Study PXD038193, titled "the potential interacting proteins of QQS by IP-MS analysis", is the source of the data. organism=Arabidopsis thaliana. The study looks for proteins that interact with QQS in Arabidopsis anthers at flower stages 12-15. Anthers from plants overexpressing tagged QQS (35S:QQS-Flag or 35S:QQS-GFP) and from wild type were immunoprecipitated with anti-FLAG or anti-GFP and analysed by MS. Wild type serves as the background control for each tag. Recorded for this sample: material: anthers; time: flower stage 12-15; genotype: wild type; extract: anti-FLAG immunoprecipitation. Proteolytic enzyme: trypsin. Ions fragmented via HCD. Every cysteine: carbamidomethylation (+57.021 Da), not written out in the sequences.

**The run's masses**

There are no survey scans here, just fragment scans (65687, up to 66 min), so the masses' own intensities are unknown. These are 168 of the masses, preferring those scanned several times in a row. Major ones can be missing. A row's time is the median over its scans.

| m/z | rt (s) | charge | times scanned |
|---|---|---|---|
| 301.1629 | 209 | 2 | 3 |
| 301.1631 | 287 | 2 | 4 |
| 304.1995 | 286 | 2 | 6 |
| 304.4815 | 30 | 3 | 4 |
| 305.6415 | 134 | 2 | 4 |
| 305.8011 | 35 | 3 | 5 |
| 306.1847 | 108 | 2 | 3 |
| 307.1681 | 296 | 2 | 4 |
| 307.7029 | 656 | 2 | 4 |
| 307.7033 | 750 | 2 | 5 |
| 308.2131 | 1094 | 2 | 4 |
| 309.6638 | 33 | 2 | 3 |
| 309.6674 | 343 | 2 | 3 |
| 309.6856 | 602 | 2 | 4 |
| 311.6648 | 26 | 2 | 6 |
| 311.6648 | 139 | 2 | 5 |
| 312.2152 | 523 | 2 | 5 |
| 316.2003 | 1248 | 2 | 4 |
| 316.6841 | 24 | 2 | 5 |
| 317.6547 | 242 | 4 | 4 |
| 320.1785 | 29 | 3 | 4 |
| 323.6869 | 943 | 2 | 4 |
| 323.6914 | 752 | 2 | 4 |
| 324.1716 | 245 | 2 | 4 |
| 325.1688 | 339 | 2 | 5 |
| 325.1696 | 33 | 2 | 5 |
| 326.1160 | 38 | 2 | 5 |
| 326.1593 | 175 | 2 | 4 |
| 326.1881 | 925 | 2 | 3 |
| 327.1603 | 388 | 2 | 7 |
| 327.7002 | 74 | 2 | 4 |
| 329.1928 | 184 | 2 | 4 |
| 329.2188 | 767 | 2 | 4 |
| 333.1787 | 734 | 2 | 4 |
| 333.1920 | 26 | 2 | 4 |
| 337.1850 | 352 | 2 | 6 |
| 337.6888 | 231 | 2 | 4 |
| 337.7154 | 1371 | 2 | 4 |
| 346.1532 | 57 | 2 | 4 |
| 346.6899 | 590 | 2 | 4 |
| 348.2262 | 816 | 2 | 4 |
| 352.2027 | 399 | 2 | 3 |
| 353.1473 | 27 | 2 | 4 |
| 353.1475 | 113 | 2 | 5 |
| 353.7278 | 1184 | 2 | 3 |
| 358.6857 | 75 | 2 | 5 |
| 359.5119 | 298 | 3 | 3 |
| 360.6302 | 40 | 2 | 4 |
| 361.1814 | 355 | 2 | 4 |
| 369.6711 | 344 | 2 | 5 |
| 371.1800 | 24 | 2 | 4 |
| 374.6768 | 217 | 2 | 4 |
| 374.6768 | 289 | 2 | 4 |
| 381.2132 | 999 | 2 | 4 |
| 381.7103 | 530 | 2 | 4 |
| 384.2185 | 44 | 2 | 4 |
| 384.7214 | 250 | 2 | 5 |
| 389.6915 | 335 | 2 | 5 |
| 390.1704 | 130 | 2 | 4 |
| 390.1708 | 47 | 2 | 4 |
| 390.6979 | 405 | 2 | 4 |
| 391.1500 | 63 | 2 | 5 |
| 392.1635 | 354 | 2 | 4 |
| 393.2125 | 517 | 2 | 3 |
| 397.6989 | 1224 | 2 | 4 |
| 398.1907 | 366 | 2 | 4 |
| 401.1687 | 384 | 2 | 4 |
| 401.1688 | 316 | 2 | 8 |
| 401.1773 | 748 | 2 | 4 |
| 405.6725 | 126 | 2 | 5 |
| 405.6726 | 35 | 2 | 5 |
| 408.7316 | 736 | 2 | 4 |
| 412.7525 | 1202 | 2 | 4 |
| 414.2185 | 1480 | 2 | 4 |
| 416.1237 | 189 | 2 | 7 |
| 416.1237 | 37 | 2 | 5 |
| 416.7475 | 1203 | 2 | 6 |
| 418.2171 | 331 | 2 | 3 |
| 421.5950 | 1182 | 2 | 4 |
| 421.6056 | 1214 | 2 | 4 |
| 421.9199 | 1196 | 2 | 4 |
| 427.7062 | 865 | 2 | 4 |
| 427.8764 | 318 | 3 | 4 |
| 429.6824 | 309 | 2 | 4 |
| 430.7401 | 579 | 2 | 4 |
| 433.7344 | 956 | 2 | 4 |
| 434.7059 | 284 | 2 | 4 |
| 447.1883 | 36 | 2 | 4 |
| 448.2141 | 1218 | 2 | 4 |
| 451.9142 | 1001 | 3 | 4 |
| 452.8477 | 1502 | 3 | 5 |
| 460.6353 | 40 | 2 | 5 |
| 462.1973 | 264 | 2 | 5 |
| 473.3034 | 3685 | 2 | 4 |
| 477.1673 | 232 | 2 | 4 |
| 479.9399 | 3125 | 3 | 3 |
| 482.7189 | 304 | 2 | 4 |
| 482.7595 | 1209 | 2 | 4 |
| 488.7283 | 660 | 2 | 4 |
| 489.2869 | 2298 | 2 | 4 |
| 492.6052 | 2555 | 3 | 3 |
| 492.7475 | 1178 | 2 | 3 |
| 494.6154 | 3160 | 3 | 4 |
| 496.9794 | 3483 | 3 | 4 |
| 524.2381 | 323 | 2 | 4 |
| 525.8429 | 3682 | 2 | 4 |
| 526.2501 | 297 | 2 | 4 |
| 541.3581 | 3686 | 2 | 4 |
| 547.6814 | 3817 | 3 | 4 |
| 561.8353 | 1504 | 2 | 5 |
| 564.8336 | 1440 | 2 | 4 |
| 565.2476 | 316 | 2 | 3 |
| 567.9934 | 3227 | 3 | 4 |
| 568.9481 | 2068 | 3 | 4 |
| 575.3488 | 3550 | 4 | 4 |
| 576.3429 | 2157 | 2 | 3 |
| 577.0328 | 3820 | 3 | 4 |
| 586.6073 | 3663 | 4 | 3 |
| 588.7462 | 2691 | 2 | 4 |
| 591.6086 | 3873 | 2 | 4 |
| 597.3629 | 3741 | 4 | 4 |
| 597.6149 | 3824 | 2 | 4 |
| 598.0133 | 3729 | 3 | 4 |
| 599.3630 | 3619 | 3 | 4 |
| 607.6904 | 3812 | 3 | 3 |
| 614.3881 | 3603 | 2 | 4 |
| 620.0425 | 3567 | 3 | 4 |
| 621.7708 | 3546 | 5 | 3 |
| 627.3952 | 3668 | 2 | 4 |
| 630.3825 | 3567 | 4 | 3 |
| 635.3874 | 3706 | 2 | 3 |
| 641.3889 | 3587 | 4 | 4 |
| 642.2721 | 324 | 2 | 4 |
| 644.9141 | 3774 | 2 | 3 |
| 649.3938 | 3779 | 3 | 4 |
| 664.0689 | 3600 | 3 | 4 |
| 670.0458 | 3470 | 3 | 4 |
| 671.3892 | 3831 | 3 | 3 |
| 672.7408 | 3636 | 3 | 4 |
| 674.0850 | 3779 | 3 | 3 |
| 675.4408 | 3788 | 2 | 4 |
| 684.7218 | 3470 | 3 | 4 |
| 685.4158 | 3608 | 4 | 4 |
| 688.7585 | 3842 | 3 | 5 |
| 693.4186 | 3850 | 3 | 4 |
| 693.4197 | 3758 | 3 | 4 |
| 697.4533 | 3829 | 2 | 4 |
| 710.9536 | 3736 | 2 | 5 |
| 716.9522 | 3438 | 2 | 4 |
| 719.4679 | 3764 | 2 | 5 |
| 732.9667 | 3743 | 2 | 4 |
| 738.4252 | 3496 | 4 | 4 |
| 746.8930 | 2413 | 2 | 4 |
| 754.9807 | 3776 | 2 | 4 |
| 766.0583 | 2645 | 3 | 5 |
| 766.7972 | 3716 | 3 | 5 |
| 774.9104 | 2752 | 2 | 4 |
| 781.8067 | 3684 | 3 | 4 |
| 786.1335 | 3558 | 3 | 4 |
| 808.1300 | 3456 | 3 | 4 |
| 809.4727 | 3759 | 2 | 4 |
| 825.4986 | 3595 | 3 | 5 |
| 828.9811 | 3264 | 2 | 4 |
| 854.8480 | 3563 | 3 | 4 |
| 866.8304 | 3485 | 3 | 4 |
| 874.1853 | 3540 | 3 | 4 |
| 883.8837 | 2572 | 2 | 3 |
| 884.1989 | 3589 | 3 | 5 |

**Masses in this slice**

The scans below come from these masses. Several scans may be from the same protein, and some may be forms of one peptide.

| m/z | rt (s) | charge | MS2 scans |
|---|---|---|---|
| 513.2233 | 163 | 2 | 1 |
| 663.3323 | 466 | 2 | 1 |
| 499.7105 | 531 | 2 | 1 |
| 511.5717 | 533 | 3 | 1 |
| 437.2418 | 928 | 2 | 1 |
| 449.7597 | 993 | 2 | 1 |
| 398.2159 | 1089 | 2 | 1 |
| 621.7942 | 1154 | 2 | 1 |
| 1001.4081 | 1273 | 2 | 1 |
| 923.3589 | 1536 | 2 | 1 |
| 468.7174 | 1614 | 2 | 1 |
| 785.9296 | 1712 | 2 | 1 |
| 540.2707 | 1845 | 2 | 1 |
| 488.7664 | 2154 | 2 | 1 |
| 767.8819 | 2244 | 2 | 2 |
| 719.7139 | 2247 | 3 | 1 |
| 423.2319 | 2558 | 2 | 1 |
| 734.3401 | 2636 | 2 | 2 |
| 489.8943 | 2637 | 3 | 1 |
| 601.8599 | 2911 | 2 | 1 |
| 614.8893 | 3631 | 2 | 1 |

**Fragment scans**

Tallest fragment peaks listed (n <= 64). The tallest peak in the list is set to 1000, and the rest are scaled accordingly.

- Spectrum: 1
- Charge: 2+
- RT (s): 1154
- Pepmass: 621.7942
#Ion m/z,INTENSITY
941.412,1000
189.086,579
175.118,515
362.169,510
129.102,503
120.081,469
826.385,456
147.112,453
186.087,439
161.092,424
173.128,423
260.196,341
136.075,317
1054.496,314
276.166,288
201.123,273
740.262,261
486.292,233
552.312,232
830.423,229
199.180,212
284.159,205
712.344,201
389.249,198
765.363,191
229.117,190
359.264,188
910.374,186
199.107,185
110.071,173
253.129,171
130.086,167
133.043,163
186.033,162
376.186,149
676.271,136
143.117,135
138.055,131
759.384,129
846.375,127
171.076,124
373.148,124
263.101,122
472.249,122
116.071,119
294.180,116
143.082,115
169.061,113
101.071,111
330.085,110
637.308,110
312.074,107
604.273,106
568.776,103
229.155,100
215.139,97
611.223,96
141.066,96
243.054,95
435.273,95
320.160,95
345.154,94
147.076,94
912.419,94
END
Top hit: TSIDNCYITR
Posterior probability: 0.99
From: Polygalacturonase QRT3 (QRT3, O49432)
Fragment assignments: 941.412 (y7), 189.086 (b2), 175.118 (y1), 826.385 (y6), 161.092 (a2), 136.075 (Imm-Y), 1054.496 (y8), 276.166 (y2), 552.312 (y4), 284.159 (b3-H2O), 712.344 (y5), 389.249 (y3), 133.043 (Imm-C(cam)), 171.076 (b2-H2O)

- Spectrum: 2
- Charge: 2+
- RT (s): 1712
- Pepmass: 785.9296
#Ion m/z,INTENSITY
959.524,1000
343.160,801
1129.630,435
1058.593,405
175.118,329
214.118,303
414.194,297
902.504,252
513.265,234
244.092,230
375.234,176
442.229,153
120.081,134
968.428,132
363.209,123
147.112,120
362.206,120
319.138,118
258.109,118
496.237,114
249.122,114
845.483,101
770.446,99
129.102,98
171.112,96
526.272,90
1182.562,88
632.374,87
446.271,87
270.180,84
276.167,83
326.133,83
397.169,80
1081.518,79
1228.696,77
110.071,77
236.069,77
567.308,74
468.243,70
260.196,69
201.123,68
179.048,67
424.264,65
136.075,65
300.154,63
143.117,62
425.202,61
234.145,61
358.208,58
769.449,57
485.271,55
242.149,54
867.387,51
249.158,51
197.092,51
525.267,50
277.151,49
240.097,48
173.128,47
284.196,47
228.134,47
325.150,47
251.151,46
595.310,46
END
Top hit: VNEVAVGGGGVSVAVTR
Posterior probability: 0.98
From: Transducin/WD40 repeat-like superfamily protein (TWD40-2, F4KIH8)
Fragment assignments: 959.524 (y11), 343.160 (b3), 1129.630 (y13), 1058.593 (y12), 175.118 (y1), 214.118 (b2), 902.504 (y10), 513.265 (b5), 244.092 (int NE), 375.234 (y3), 442.229 (b4), 496.237 (b5-NH3), 845.483 (y9), 770.446 (y8-H2O), 171.112 (int VA), 632.374 (y6), 446.271 (y4), 270.180 (int VAV), 276.167 (y2), 326.133 (b3-NH3), 1228.696 (y14), 201.123 (int VT), 300.154 (int EVA), 143.117 (int VA-CO), 425.202 (b4-NH3), 358.208 (y3-NH3), 485.271 (a5), 197.092 (b2-NH3), 173.128 (int VT-CO), 228.134 (int AVG), 325.150 (b3-H2O), 595.310 (b6-NH3)

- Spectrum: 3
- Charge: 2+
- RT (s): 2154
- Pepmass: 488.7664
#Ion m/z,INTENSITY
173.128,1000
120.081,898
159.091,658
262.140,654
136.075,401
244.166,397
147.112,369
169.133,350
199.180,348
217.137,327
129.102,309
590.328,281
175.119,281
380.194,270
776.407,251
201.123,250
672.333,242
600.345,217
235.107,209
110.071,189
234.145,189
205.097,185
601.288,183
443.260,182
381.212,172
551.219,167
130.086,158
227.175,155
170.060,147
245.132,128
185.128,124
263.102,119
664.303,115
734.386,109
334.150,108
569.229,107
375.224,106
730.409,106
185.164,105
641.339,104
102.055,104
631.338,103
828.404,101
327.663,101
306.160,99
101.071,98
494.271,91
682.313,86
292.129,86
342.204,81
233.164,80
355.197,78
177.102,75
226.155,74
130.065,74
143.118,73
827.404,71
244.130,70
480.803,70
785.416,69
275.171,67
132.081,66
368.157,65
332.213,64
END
Top hit: SLWFAQPK
Posterior probability: 0.99
From: Small ribosomal subunit protein uS3c (rps3, P56798)
Fragment assignments: 173.128 (a2), 120.081 (Imm-F), 159.091 (Imm-W), 244.166 (y2), 147.112 (y1), 129.102 (y1-H2O), 590.328 (y5), 380.194 (y6-NH3++), 776.407 (y6), 201.123 (b2), 443.260 (y4), 130.086 (y1-NH3), 101.071 (Imm-Q), 355.197 (y3-NH3), 226.155 (y2-H2O)

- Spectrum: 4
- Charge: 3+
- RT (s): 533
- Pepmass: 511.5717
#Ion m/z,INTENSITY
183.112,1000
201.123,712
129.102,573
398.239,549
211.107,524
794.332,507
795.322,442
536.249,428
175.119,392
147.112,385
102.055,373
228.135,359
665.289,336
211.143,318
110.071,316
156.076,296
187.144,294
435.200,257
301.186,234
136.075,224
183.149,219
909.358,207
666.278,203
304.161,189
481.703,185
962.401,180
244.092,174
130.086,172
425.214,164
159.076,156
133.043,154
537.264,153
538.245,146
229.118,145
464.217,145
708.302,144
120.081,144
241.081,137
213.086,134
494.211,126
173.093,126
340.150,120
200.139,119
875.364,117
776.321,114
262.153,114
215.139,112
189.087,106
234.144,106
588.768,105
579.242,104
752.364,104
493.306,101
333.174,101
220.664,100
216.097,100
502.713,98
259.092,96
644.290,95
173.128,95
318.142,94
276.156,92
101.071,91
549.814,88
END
Top hit: LNETLSSCHEQSK
Posterior probability: 0.99
From: Syntaxin-121 (SYP121, Q9ZSD4)
Fragment assignments: 129.102 (y1-H2O), 211.107 (b2-NH3), 147.112 (y1), 102.055 (Imm-E), 228.135 (b2), 110.071 (Imm-H), 481.703 (y8++), 962.401 (y8), 130.086 (y1-NH3), 133.043 (Imm-C(cam)), 538.245 (y9++), 173.093 (y3-NH3++), 340.150 (b3-NH3), 200.139 (a2), 875.364 (y7), 234.144 (y2), 588.768 (y10++), 644.290 (y11-H2O++), 101.071 (Imm-Q)

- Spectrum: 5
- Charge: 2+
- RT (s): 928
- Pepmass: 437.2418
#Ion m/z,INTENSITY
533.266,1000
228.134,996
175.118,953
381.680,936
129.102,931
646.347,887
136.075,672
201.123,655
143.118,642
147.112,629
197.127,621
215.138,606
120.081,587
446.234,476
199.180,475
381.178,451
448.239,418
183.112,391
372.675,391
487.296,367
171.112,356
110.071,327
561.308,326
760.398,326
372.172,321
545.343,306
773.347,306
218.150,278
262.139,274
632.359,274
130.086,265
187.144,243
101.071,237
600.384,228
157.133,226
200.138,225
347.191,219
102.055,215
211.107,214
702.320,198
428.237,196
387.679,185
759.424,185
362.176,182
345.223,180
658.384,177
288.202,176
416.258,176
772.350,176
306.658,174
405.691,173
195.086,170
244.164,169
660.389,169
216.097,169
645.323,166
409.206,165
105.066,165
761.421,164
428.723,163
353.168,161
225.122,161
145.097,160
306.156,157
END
Top hit: LNISAAER
Posterior probability: 0.90
From: Probable phosphoinositide phosphatase SAC9 (SAC9, Q7XZU0)
Fragment assignments: 533.266 (y5), 228.134 (b2), 175.118 (y1), 646.347 (y6), 446.234 (y4), 760.398 (y7), 200.138 (a2), 102.055 (Imm-E), 211.107 (b2-NH3), 428.237 (p-H2O++)

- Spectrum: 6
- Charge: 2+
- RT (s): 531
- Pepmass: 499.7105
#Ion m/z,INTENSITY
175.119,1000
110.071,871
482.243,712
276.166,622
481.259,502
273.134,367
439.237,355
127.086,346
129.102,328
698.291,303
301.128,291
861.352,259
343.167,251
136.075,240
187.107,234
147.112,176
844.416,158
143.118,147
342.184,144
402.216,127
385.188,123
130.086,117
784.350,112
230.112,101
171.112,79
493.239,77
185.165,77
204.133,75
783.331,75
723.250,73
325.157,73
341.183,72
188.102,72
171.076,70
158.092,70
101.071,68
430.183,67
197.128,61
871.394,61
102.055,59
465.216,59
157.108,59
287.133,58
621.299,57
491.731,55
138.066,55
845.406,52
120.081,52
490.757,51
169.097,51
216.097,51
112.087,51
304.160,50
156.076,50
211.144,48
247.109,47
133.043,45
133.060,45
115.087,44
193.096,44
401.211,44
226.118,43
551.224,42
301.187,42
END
Top hit: HYFCDTR
Posterior probability: 0.99
From: Probable phosphoinositide phosphatase SAC9 (SAC9, Q7XZU0)
Fragment assignments: 175.119 (y1), 110.071 (Imm-H), 276.166 (y2), 273.134 (a2), 698.291 (y5), 301.128 (b2), 861.352 (y6), 136.075 (Imm-Y), 723.250 (b5), 158.092 (y1-NH3), 430.183 (b3-H2O), 157.108 (y1-H2O), 120.081 (Imm-F), 112.087 (Imm-R-NH3), 133.043 (Imm-C(cam)), 551.224 (y4)

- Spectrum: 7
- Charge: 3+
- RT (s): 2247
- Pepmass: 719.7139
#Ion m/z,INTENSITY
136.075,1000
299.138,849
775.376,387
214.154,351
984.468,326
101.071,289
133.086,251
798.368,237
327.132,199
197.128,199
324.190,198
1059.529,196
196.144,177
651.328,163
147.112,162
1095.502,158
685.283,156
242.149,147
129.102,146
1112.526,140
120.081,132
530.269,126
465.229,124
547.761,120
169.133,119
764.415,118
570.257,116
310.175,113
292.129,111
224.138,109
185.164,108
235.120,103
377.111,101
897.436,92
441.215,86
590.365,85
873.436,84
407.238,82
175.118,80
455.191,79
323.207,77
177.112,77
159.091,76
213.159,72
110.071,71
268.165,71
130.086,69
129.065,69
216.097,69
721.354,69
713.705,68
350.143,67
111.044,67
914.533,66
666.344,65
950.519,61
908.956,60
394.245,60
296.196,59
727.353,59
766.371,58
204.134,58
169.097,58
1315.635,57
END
Top hit: QIVAPVPHDSYSVLSVSSSGK
Posterior probability: 0.99
From: Transducin/WD40 repeat-like superfamily protein (TWD40-2, F4KIH8)
Fragment assignments: 136.075 (Imm-Y), 775.376 (y15++), 214.154 (a2), 101.071 (a1), 197.128 (int PV), 324.190 (b3-NH3), 651.328 (y7), 147.112 (y1), 242.149 (b2), 129.102 (y1-H2O), 465.229 (y5), 169.133 (int PV-CO), 764.415 (y8), 224.138 (b2-H2O), 185.164 (int IV-CO), 235.120 (int PH), 590.365 (b6-H2O), 873.436 (y17++), 323.207 (b3-H2O), 213.159 (int IV), 110.071 (Imm-H), 268.165 (int VAP), 130.086 (y1-NH3), 713.705 (p-H2O+++), 350.143 (int PHD), 950.519 (y10), 908.956 (y18++), 394.245 (b4-H2O), 766.371 (y15-H2O++), 204.134 (y2), 169.097 (int AP), 1315.635 (y13)
Probably mixed in: YYQSVIDEMYK [z=2] - 310.175 (y2), 327.132 (b2), 441.215 (y3), 455.191 (b3), 570.257 (y4), 685.283 (y5), 798.368 (y6), 897.436 (y7), 984.468 (y8), 1112.526 (y9)

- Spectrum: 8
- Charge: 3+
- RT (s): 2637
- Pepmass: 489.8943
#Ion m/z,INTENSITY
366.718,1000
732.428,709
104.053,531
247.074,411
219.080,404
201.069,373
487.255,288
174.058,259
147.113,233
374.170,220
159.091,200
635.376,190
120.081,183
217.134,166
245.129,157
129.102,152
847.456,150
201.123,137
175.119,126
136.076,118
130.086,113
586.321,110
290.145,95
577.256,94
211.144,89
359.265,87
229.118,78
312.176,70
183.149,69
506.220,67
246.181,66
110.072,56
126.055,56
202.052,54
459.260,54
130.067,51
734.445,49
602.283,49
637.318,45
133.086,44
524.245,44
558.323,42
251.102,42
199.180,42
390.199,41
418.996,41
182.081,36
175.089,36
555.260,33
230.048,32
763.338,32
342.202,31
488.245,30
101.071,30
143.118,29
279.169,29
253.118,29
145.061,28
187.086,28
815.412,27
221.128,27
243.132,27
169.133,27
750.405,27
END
Top hit: CFVGGLAWATDDR
Posterior probability: 0.90
From: Glycine-rich RNA-binding protein 7 (RBG7, Q03250)
Fragment assignments: 159.091 (Imm-W), 120.081 (Imm-F), 175.119 (y1), 290.145 (y2), 577.256 (y5), 506.220 (y4), 763.338 (y6)

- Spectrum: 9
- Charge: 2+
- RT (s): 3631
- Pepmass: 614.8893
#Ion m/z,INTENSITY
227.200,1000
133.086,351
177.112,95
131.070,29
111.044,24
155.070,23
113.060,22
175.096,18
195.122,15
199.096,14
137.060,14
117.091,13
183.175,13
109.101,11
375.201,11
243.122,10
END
Top hit: unidentified

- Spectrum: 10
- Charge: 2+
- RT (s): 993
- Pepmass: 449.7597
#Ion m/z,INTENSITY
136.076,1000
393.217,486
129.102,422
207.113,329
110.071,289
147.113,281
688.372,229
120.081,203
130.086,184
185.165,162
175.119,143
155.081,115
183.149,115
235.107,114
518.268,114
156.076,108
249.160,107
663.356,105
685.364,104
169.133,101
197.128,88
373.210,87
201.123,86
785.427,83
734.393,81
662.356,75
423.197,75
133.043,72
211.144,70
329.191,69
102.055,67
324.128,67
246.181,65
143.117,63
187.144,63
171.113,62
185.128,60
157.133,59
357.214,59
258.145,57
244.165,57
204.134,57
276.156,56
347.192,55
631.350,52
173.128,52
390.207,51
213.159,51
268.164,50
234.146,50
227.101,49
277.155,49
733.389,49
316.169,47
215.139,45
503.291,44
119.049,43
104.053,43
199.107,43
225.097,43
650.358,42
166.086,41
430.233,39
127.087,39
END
Top hit: LPGLTQNR
Posterior probability: 0.99
From: Polygalacturonase QRT3 (QRT3, O49432)
Fragment assignments: 393.217 (y7++), 688.372 (y6), 175.119 (y1), 183.149 (a2), 518.268 (y4), 785.427 (y7), 211.144 (b2), 631.350 (y5), 268.164 (b3)

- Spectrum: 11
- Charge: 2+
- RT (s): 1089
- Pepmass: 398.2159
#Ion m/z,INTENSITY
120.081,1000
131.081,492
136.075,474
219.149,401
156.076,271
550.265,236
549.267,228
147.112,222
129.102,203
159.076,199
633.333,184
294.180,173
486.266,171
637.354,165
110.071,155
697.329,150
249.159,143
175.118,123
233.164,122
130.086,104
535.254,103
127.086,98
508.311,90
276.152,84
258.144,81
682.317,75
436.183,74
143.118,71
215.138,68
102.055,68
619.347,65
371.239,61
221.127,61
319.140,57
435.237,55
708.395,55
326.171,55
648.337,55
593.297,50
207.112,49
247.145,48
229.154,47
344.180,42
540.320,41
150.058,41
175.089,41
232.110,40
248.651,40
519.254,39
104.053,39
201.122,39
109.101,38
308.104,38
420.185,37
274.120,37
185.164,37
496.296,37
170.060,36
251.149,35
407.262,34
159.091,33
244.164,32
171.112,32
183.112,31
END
Top hit: SAETIFK
Posterior probability: 0.75
Lower-ranked matches: TGETIFK, probability 0.20
From: Patellin-2 (PATL2, Q56ZI2) (or a close relative), if the peptide is right
Fragment assignments (best match): 120.081 (Imm-F), 131.081 (a2), 147.112 (y1), 129.102 (y1-H2O), 159.076 (b2), 294.180 (y2), 637.354 (y5), 130.086 (y1-NH3), 508.311 (y4), 102.055 (Imm-E), 619.347 (y5-H2O), 708.395 (y6), 326.171 (int ETI-H2O), 344.180 (int ETI), 407.262 (y3)

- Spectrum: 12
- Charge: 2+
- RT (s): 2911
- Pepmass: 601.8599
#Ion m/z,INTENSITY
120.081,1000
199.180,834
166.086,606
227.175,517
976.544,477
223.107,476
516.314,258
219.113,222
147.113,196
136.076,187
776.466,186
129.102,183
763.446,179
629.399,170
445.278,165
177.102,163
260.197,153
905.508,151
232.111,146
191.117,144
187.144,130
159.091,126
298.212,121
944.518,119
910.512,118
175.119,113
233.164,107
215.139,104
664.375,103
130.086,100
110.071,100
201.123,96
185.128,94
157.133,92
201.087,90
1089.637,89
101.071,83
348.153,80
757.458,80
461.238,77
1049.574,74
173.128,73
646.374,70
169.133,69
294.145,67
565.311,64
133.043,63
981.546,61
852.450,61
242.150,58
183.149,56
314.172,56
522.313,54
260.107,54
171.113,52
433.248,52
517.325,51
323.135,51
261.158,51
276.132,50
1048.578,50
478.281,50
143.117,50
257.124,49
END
Top hit: ILAEFIAGQLK
Posterior probability: 0.99
From: Small ribosomal subunit protein uS3c (rps3, P56798)
Fragment assignments: 120.081 (Imm-F), 199.180 (a2), 227.175 (b2), 976.544 (y9), 516.314 (y5), 147.113 (y1), 776.466 (y7), 129.102 (y1-H2O), 629.399 (y6), 445.278 (y4), 260.197 (y2), 905.508 (y8), 298.212 (b3), 233.164 (int FI-CO), 130.086 (y1-NH3), 185.128 (int LA), 157.133 (int LA-CO), 201.087 (int AE), 1089.637 (y10), 101.071 (Imm-Q), 348.153 (int AEF), 461.238 (int LAEF), 242.150 (int QL), 314.172 (int LAE), 261.158 (int FI), 257.124 (int AGQ)

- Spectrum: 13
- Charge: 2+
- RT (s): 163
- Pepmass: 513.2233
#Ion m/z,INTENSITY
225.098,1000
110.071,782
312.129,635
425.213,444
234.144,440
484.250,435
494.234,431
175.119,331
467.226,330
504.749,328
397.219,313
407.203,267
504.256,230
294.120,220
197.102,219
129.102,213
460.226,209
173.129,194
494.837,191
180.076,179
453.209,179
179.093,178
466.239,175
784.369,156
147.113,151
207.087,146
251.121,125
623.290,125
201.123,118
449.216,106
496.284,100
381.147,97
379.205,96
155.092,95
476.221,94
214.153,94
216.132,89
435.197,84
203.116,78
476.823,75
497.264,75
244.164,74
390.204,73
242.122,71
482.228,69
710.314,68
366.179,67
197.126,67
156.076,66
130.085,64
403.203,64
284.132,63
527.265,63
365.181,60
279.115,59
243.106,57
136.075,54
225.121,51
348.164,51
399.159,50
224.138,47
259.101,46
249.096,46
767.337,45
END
Top hit: SGGGGSYGGGGGR
Posterior probability: 0.90
From: Glycine-rich RNA-binding protein 7 (RBG7, Q03250)
Fragment assignments: 175.119 (y1), 460.226 (y6), 623.290 (y7), 710.314 (y8), 403.203 (y5), 136.075 (Imm-Y), 259.101 (b4), 767.337 (y9)

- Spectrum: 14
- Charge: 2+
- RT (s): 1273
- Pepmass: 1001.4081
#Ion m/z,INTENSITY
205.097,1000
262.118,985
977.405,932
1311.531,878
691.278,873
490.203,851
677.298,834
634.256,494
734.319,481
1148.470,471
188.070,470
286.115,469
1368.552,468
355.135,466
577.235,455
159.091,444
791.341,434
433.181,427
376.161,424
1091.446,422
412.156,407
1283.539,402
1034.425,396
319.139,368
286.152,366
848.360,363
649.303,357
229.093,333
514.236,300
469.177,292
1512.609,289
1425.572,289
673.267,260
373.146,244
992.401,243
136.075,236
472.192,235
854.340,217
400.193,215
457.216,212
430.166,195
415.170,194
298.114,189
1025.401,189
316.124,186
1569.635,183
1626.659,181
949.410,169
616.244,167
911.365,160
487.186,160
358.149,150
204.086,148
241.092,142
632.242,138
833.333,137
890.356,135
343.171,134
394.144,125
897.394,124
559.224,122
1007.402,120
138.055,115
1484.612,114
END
Top hit: REGGGGYGGGEGGGYGGSGGGGGW
Posterior probability: 0.99
From: Glycine-rich RNA-binding protein 7 (RBG7, Q03250)
Fragment assignments: 205.097 (y1), 262.118 (y2), 977.405 (b11), 1311.531 (b15), 691.278 (y9), 490.203 (y6), 677.298 (b7), 634.256 (y8), 734.319 (b8), 1148.470 (b14), 1368.552 (b16), 577.235 (y7), 159.091 (Imm-W), 791.341 (b9), 433.181 (y5), 376.161 (y4), 1091.446 (b13), 1283.539 (a15), 1034.425 (b12), 319.139 (y3), 286.152 (b2), 848.360 (b10), 649.303 (a7), 229.093 (int GGGG), 514.236 (b6), 1512.609 (b18), 1425.572 (b17), 673.267 (y9-H2O), 992.401 (p-H2O++), 136.075 (Imm-Y), 854.340 (y10), 400.193 (b4), 457.216 (b5), 1025.401 (y13), 1569.635 (b19), 1626.659 (b20), 949.410 (a11), 616.244 (y8-H2O), 911.365 (y11), 358.149 (y4-H2O), 833.333 (b21-H2O++), 890.356 (b23-H2O++), 343.171 (b3), 559.224 (y7-H2O), 1007.402 (y13-H2O), 1484.612 (a18)

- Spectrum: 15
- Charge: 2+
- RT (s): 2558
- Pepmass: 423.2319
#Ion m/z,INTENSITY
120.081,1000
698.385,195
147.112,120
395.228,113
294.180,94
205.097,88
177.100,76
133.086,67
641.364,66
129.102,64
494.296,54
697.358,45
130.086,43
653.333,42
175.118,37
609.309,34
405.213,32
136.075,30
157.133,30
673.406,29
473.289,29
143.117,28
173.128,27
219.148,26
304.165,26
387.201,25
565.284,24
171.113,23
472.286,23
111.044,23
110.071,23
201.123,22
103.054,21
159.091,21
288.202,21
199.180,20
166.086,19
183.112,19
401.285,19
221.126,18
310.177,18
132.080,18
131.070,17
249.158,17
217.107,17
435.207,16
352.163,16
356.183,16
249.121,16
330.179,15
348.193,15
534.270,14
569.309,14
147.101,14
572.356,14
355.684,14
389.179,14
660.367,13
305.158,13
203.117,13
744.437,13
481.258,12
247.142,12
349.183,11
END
Top hit: FGFVTFK
Posterior probability: 0.99
From: Glycine-rich RNA-binding protein 7 (RBG7, Q03250) (or a close relative)
Fragment assignments: 120.081 (Imm-F), 698.385 (y6), 147.112 (y1), 395.228 (y3), 294.180 (y2), 205.097 (b2), 177.100 (a2), 641.364 (y5), 129.102 (y1-H2O), 494.296 (y4), 130.086 (y1-NH3), 405.213 (int GFVT), 173.128 (int VT-CO), 219.148 (int FV-CO), 304.165 (int GFV), 201.123 (int VT), 183.112 (int VT-H2O), 221.126 (int TF-CO), 352.163 (b3), 249.121 (int TF), 330.179 (int FVT-H2O), 348.193 (int FVT), 534.270 (b5-H2O), 247.142 (int FV)

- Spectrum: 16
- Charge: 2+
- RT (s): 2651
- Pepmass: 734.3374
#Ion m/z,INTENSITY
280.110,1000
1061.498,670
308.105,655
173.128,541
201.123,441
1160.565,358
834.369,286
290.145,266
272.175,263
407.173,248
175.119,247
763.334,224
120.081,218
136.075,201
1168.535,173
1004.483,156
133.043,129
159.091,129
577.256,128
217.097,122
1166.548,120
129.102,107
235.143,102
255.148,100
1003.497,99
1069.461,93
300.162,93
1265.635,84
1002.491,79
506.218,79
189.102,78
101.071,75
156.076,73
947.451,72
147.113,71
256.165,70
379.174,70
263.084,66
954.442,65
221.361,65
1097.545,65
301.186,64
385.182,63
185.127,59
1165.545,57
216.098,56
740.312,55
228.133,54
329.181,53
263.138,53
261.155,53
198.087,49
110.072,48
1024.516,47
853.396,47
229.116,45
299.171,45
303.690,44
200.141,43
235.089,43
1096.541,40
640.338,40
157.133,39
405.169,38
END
Same neutral mass as scan 8, at another charge and at about the same time. Recurring here: scan 8's y1, y2, y4, y5 and y6.
Top hit: CFVGGLAWATDDR
Posterior probability: 0.99
From: Glycine-rich RNA-binding protein 7 (RBG7, Q03250)
Fragment assignments: 280.110 (a2), 1061.498 (y10), 308.105 (b2), 1160.565 (y11), 834.369 (y7), 290.145 (y2), 407.173 (b3), 175.119 (y1), 763.334 (y6), 120.081 (Imm-F), 1004.483 (y9), 133.043 (a1), 159.091 (Imm-W), 577.256 (y5), 506.218 (y4), 947.451 (y8), 379.174 (a3), 185.127 (int LA), 228.133 (int GGL), 299.171 (int GGLA), 157.133 (int LA-CO), 405.169 (y3)

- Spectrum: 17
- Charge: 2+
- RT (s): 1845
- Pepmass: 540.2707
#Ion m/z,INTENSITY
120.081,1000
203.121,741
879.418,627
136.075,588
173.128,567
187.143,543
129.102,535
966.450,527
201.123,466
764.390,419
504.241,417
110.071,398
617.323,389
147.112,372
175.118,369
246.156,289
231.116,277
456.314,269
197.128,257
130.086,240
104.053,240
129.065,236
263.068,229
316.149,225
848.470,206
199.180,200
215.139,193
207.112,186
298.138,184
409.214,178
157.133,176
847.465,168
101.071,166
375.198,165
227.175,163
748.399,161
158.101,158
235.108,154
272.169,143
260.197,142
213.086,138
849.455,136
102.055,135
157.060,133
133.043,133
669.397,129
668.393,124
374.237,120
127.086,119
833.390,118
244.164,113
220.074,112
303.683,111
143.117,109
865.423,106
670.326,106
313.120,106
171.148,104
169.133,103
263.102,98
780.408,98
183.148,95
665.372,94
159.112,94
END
Top hit: LSDFLEEAR
Posterior probability: 0.99
From: Phytyl ester synthase 2, chloroplastic (PES2, Q9LW26)
Fragment assignments: 120.081 (Imm-F), 879.418 (y7), 173.128 (a2), 966.450 (y8), 201.123 (b2), 764.390 (y6), 504.241 (y4), 617.323 (y5), 175.118 (y1), 246.156 (y2), 316.149 (b3), 298.138 (b3-H2O), 375.198 (y3), 102.055 (Imm-E)

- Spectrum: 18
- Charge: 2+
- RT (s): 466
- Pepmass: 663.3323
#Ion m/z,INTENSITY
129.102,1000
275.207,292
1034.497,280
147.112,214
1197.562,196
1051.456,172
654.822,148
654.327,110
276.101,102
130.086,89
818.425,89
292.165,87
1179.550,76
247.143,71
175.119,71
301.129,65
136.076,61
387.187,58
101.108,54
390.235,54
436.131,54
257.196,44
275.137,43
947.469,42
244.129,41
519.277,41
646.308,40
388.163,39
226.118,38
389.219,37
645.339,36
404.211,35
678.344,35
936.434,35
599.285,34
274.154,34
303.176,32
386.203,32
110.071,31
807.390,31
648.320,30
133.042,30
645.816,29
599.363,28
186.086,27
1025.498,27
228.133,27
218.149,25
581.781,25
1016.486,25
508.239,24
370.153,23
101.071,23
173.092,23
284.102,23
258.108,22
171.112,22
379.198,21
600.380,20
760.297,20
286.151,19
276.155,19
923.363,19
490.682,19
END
Top hit: KYSEGLEEDKK
Posterior probability: 0.99
From: Small ribosomal subunit protein uS3c (rps3, P56798)
Fragment assignments: 129.102 (y1-H2O), 275.207 (y2), 1034.497 (y9), 147.112 (y1), 1197.562 (y10), 1051.456 (b9), 654.822 (p-NH3++), 654.327 (p-H2O++), 130.086 (y1-NH3), 818.425 (y7), 292.165 (b2), 1179.550 (b10), 136.076 (Imm-Y), 387.187 (int SEGL), 101.108 (a1), 390.235 (y3), 257.196 (y2-H2O), 275.137 (b2-NH3), 947.469 (y8), 244.129 (int DK), 519.277 (y4), 678.344 (b6), 936.434 (b8), 599.285 (y10++), 274.154 (b2-H2O), 807.390 (b7), 648.320 (y5), 1016.486 (y9-H2O), 508.239 (b4), 171.112 (int GL), 379.198 (b3)

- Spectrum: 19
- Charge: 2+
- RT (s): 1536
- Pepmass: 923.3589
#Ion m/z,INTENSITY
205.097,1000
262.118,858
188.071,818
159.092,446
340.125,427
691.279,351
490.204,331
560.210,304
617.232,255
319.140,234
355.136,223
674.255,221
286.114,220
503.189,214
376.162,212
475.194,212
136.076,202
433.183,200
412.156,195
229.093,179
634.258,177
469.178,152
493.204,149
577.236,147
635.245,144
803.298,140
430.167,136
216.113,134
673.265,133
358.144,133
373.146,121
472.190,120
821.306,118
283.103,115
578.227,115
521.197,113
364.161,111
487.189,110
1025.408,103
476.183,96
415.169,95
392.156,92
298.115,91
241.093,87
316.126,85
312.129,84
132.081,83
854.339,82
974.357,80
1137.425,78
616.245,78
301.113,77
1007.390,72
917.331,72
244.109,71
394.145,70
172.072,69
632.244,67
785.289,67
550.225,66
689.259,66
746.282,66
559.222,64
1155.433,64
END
Compared with scan 14, the neutral mass is about 156.10 Da lighter. Shared peaks include scan 14's y4, y5, y6, y7, y8, y9, y10 and y13. Moved by the same mass: that scan's b5 to 301.113 (b4 here), b7 to 521.197 (b6 here), b9 to 635.245 (b8 here), b11 to 821.306 (b10 here), b15 to 1155.433 (b14 here).
Top hit: EGGGGYGGGEGGGYGGSGGGGGW
Posterior probability: 0.99
From: Glycine-rich RNA-binding protein 7 (RBG7, Q03250)
Fragment assignments: 205.097 (y1), 262.118 (y2), 159.092 (Imm-W), 340.125 (b5-H2O), 691.279 (y9), 490.204 (y6), 560.210 (b7-H2O), 617.232 (b8-H2O), 319.140 (y3), 674.255 (b9-H2O), 503.189 (b6-H2O), 376.162 (y4), 136.076 (Imm-Y), 433.183 (y5), 229.093 (int GGGG), 634.258 (y8), 493.204 (a6), 577.236 (y7), 635.245 (b8), 803.298 (b10-H2O), 673.265 (y9-H2O), 821.306 (b10), 283.103 (b4-H2O), 521.197 (b6), 1025.408 (y13), 854.339 (y10), 974.357 (b13-H2O), 1137.425 (b14-H2O), 616.245 (y8-H2O), 301.113 (b4), 1007.390 (y13-H2O), 917.331 (b12-H2O), 244.109 (y2-H2O), 172.072 (int GGG), 559.222 (y7-H2O), 1155.433 (b14)

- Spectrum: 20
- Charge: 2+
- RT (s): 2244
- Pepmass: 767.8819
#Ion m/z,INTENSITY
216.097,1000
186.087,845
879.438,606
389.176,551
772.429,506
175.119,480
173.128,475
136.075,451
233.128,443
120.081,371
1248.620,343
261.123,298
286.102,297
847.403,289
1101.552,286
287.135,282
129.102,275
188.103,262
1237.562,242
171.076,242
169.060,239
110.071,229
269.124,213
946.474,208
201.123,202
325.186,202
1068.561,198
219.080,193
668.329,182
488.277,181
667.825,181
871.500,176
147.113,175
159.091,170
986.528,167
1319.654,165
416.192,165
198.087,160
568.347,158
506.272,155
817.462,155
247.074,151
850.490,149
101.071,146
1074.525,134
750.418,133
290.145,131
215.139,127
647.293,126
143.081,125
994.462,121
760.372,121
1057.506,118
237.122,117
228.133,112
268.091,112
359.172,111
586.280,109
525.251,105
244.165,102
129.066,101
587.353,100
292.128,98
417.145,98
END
Top hit: NTAFDDVGQVVVDR
Posterior probability: 0.99
From: Polygalacturonase QRT3 (QRT3, O49432)
Fragment assignments: 216.097 (b2), 772.429 (y7), 175.119 (y1), 120.081 (Imm-F), 1248.620 (y11), 1101.552 (y10), 287.135 (b3), 188.103 (a2), 269.124 (b3-H2O), 488.277 (y4), 871.500 (y8), 986.528 (y9), 1319.654 (y12), 416.192 (b4-H2O), 198.087 (b2-H2O), 101.071 (Imm-Q), 290.145 (y2), 587.353 (y5)

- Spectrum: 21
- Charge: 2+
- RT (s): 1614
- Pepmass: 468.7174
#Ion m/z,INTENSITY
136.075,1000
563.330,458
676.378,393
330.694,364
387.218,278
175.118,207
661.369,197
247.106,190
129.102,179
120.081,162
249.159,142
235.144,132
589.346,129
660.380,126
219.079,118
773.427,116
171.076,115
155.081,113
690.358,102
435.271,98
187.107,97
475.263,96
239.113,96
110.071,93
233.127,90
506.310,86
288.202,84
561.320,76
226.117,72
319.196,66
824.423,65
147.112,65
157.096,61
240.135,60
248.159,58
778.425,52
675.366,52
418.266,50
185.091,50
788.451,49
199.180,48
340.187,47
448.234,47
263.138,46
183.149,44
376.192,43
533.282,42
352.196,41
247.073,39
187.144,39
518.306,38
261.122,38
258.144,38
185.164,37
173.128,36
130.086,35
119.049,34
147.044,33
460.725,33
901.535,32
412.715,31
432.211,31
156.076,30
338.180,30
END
Top hit: DMEICIR
Posterior probability: 0.90
From: Vacuolar fusion protein CCZ1 homolog A (CCZ1A, F4I2S4) (or a close relative)
Fragment assignments: 175.118 (y1), 219.079 (a2), 690.358 (y5), 288.202 (y2), 561.320 (y4), 448.234 (y3), 247.073 (b2)
Probably mixed in: YVTHLLAADVATK [z=3] - 147.112 (y1), 248.159 (y2), 263.138 (b2), 319.196 (y3), 418.266 (y4), 675.366 (y7), 788.451 (y8), 901.535 (y9)

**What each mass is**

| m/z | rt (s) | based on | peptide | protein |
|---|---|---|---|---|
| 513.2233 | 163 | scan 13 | SGGGGSYGGGGGR | RBG7 |
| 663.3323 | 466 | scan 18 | KYSEGLEEDKK | rps3 |
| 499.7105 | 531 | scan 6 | HYFCDTR | SAC9 |
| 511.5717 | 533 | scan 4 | LNETLSSCHEQSK | SYP121 |
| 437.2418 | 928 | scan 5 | LNISAAER | SAC9 |
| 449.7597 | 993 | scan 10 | LPGLTQNR | QRT3 |
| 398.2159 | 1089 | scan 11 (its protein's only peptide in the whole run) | SAETIFK (uncertain) | PATL2 (or a close relative), if the peptide is right (rests on one peptide) |
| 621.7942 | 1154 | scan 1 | TSIDNCYITR | QRT3 |
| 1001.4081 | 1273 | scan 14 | REGGGGYGGGEGGGYGGSGGGGGW | RBG7 |
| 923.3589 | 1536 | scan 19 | EGGGGYGGGEGGGYGGSGGGGGW | RBG7 |
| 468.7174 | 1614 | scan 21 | DMEICIR | CCZ1A (or a close relative) |
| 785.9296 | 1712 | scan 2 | VNEVAVGGGGVSVAVTR | TWD40-2 |
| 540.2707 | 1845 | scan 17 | LSDFLEEAR | PES2 |
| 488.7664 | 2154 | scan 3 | SLWFAQPK | rps3 |
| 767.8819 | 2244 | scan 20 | NTAFDDVGQVVVDR | QRT3 |
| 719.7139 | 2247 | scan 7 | QIVAPVPHDSYSVLSVSSSGK | TWD40-2 |
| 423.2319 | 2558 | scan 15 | FGFVTFK | RBG7 (or a close relative) |
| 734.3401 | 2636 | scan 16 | CFVGGLAWATDDR | RBG7 |
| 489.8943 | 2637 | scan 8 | CFVGGLAWATDDR | RBG7 |
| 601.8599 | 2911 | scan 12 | ILAEFIAGQLK | rps3 |
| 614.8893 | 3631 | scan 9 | not assigned | - |

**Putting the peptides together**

- Scans 1, 10 and 20: 3 peptides of Polygalacturonase QRT3 (QRT3, O49432). These scans cover residues 206-215, 308-315 and 382-395 of its 481 residues.
- Scans 2 and 7: 2 peptides of Transducin/WD40 repeat-like superfamily protein (TWD40-2, F4KIH8). These scans cover residues 471-491 and 842-858 of its 1377 residues.
- Scans 3, 12 and 18: 3 peptides of Small ribosomal subunit protein uS3c (rps3, P56798). These scans cover residues 20-38 and 126-136 of its 218 residues.
- Scans 5 and 6: 2 peptides of Probable phosphoinositide phosphatase SAC9 (SAC9, Q7XZU0). These scans cover residues 156-162 and 997-1004 of its 1630 residues.
- Scans 8, 13, 14, 15, 16 and 19: 5 peptides of Glycine-rich RNA-binding protein 7 (RBG7, Q03250). These scans cover residues 10-22, 51-57, 112-124 and 153-176 of its 176 residues. 1 of the peptides could also come from a close relative.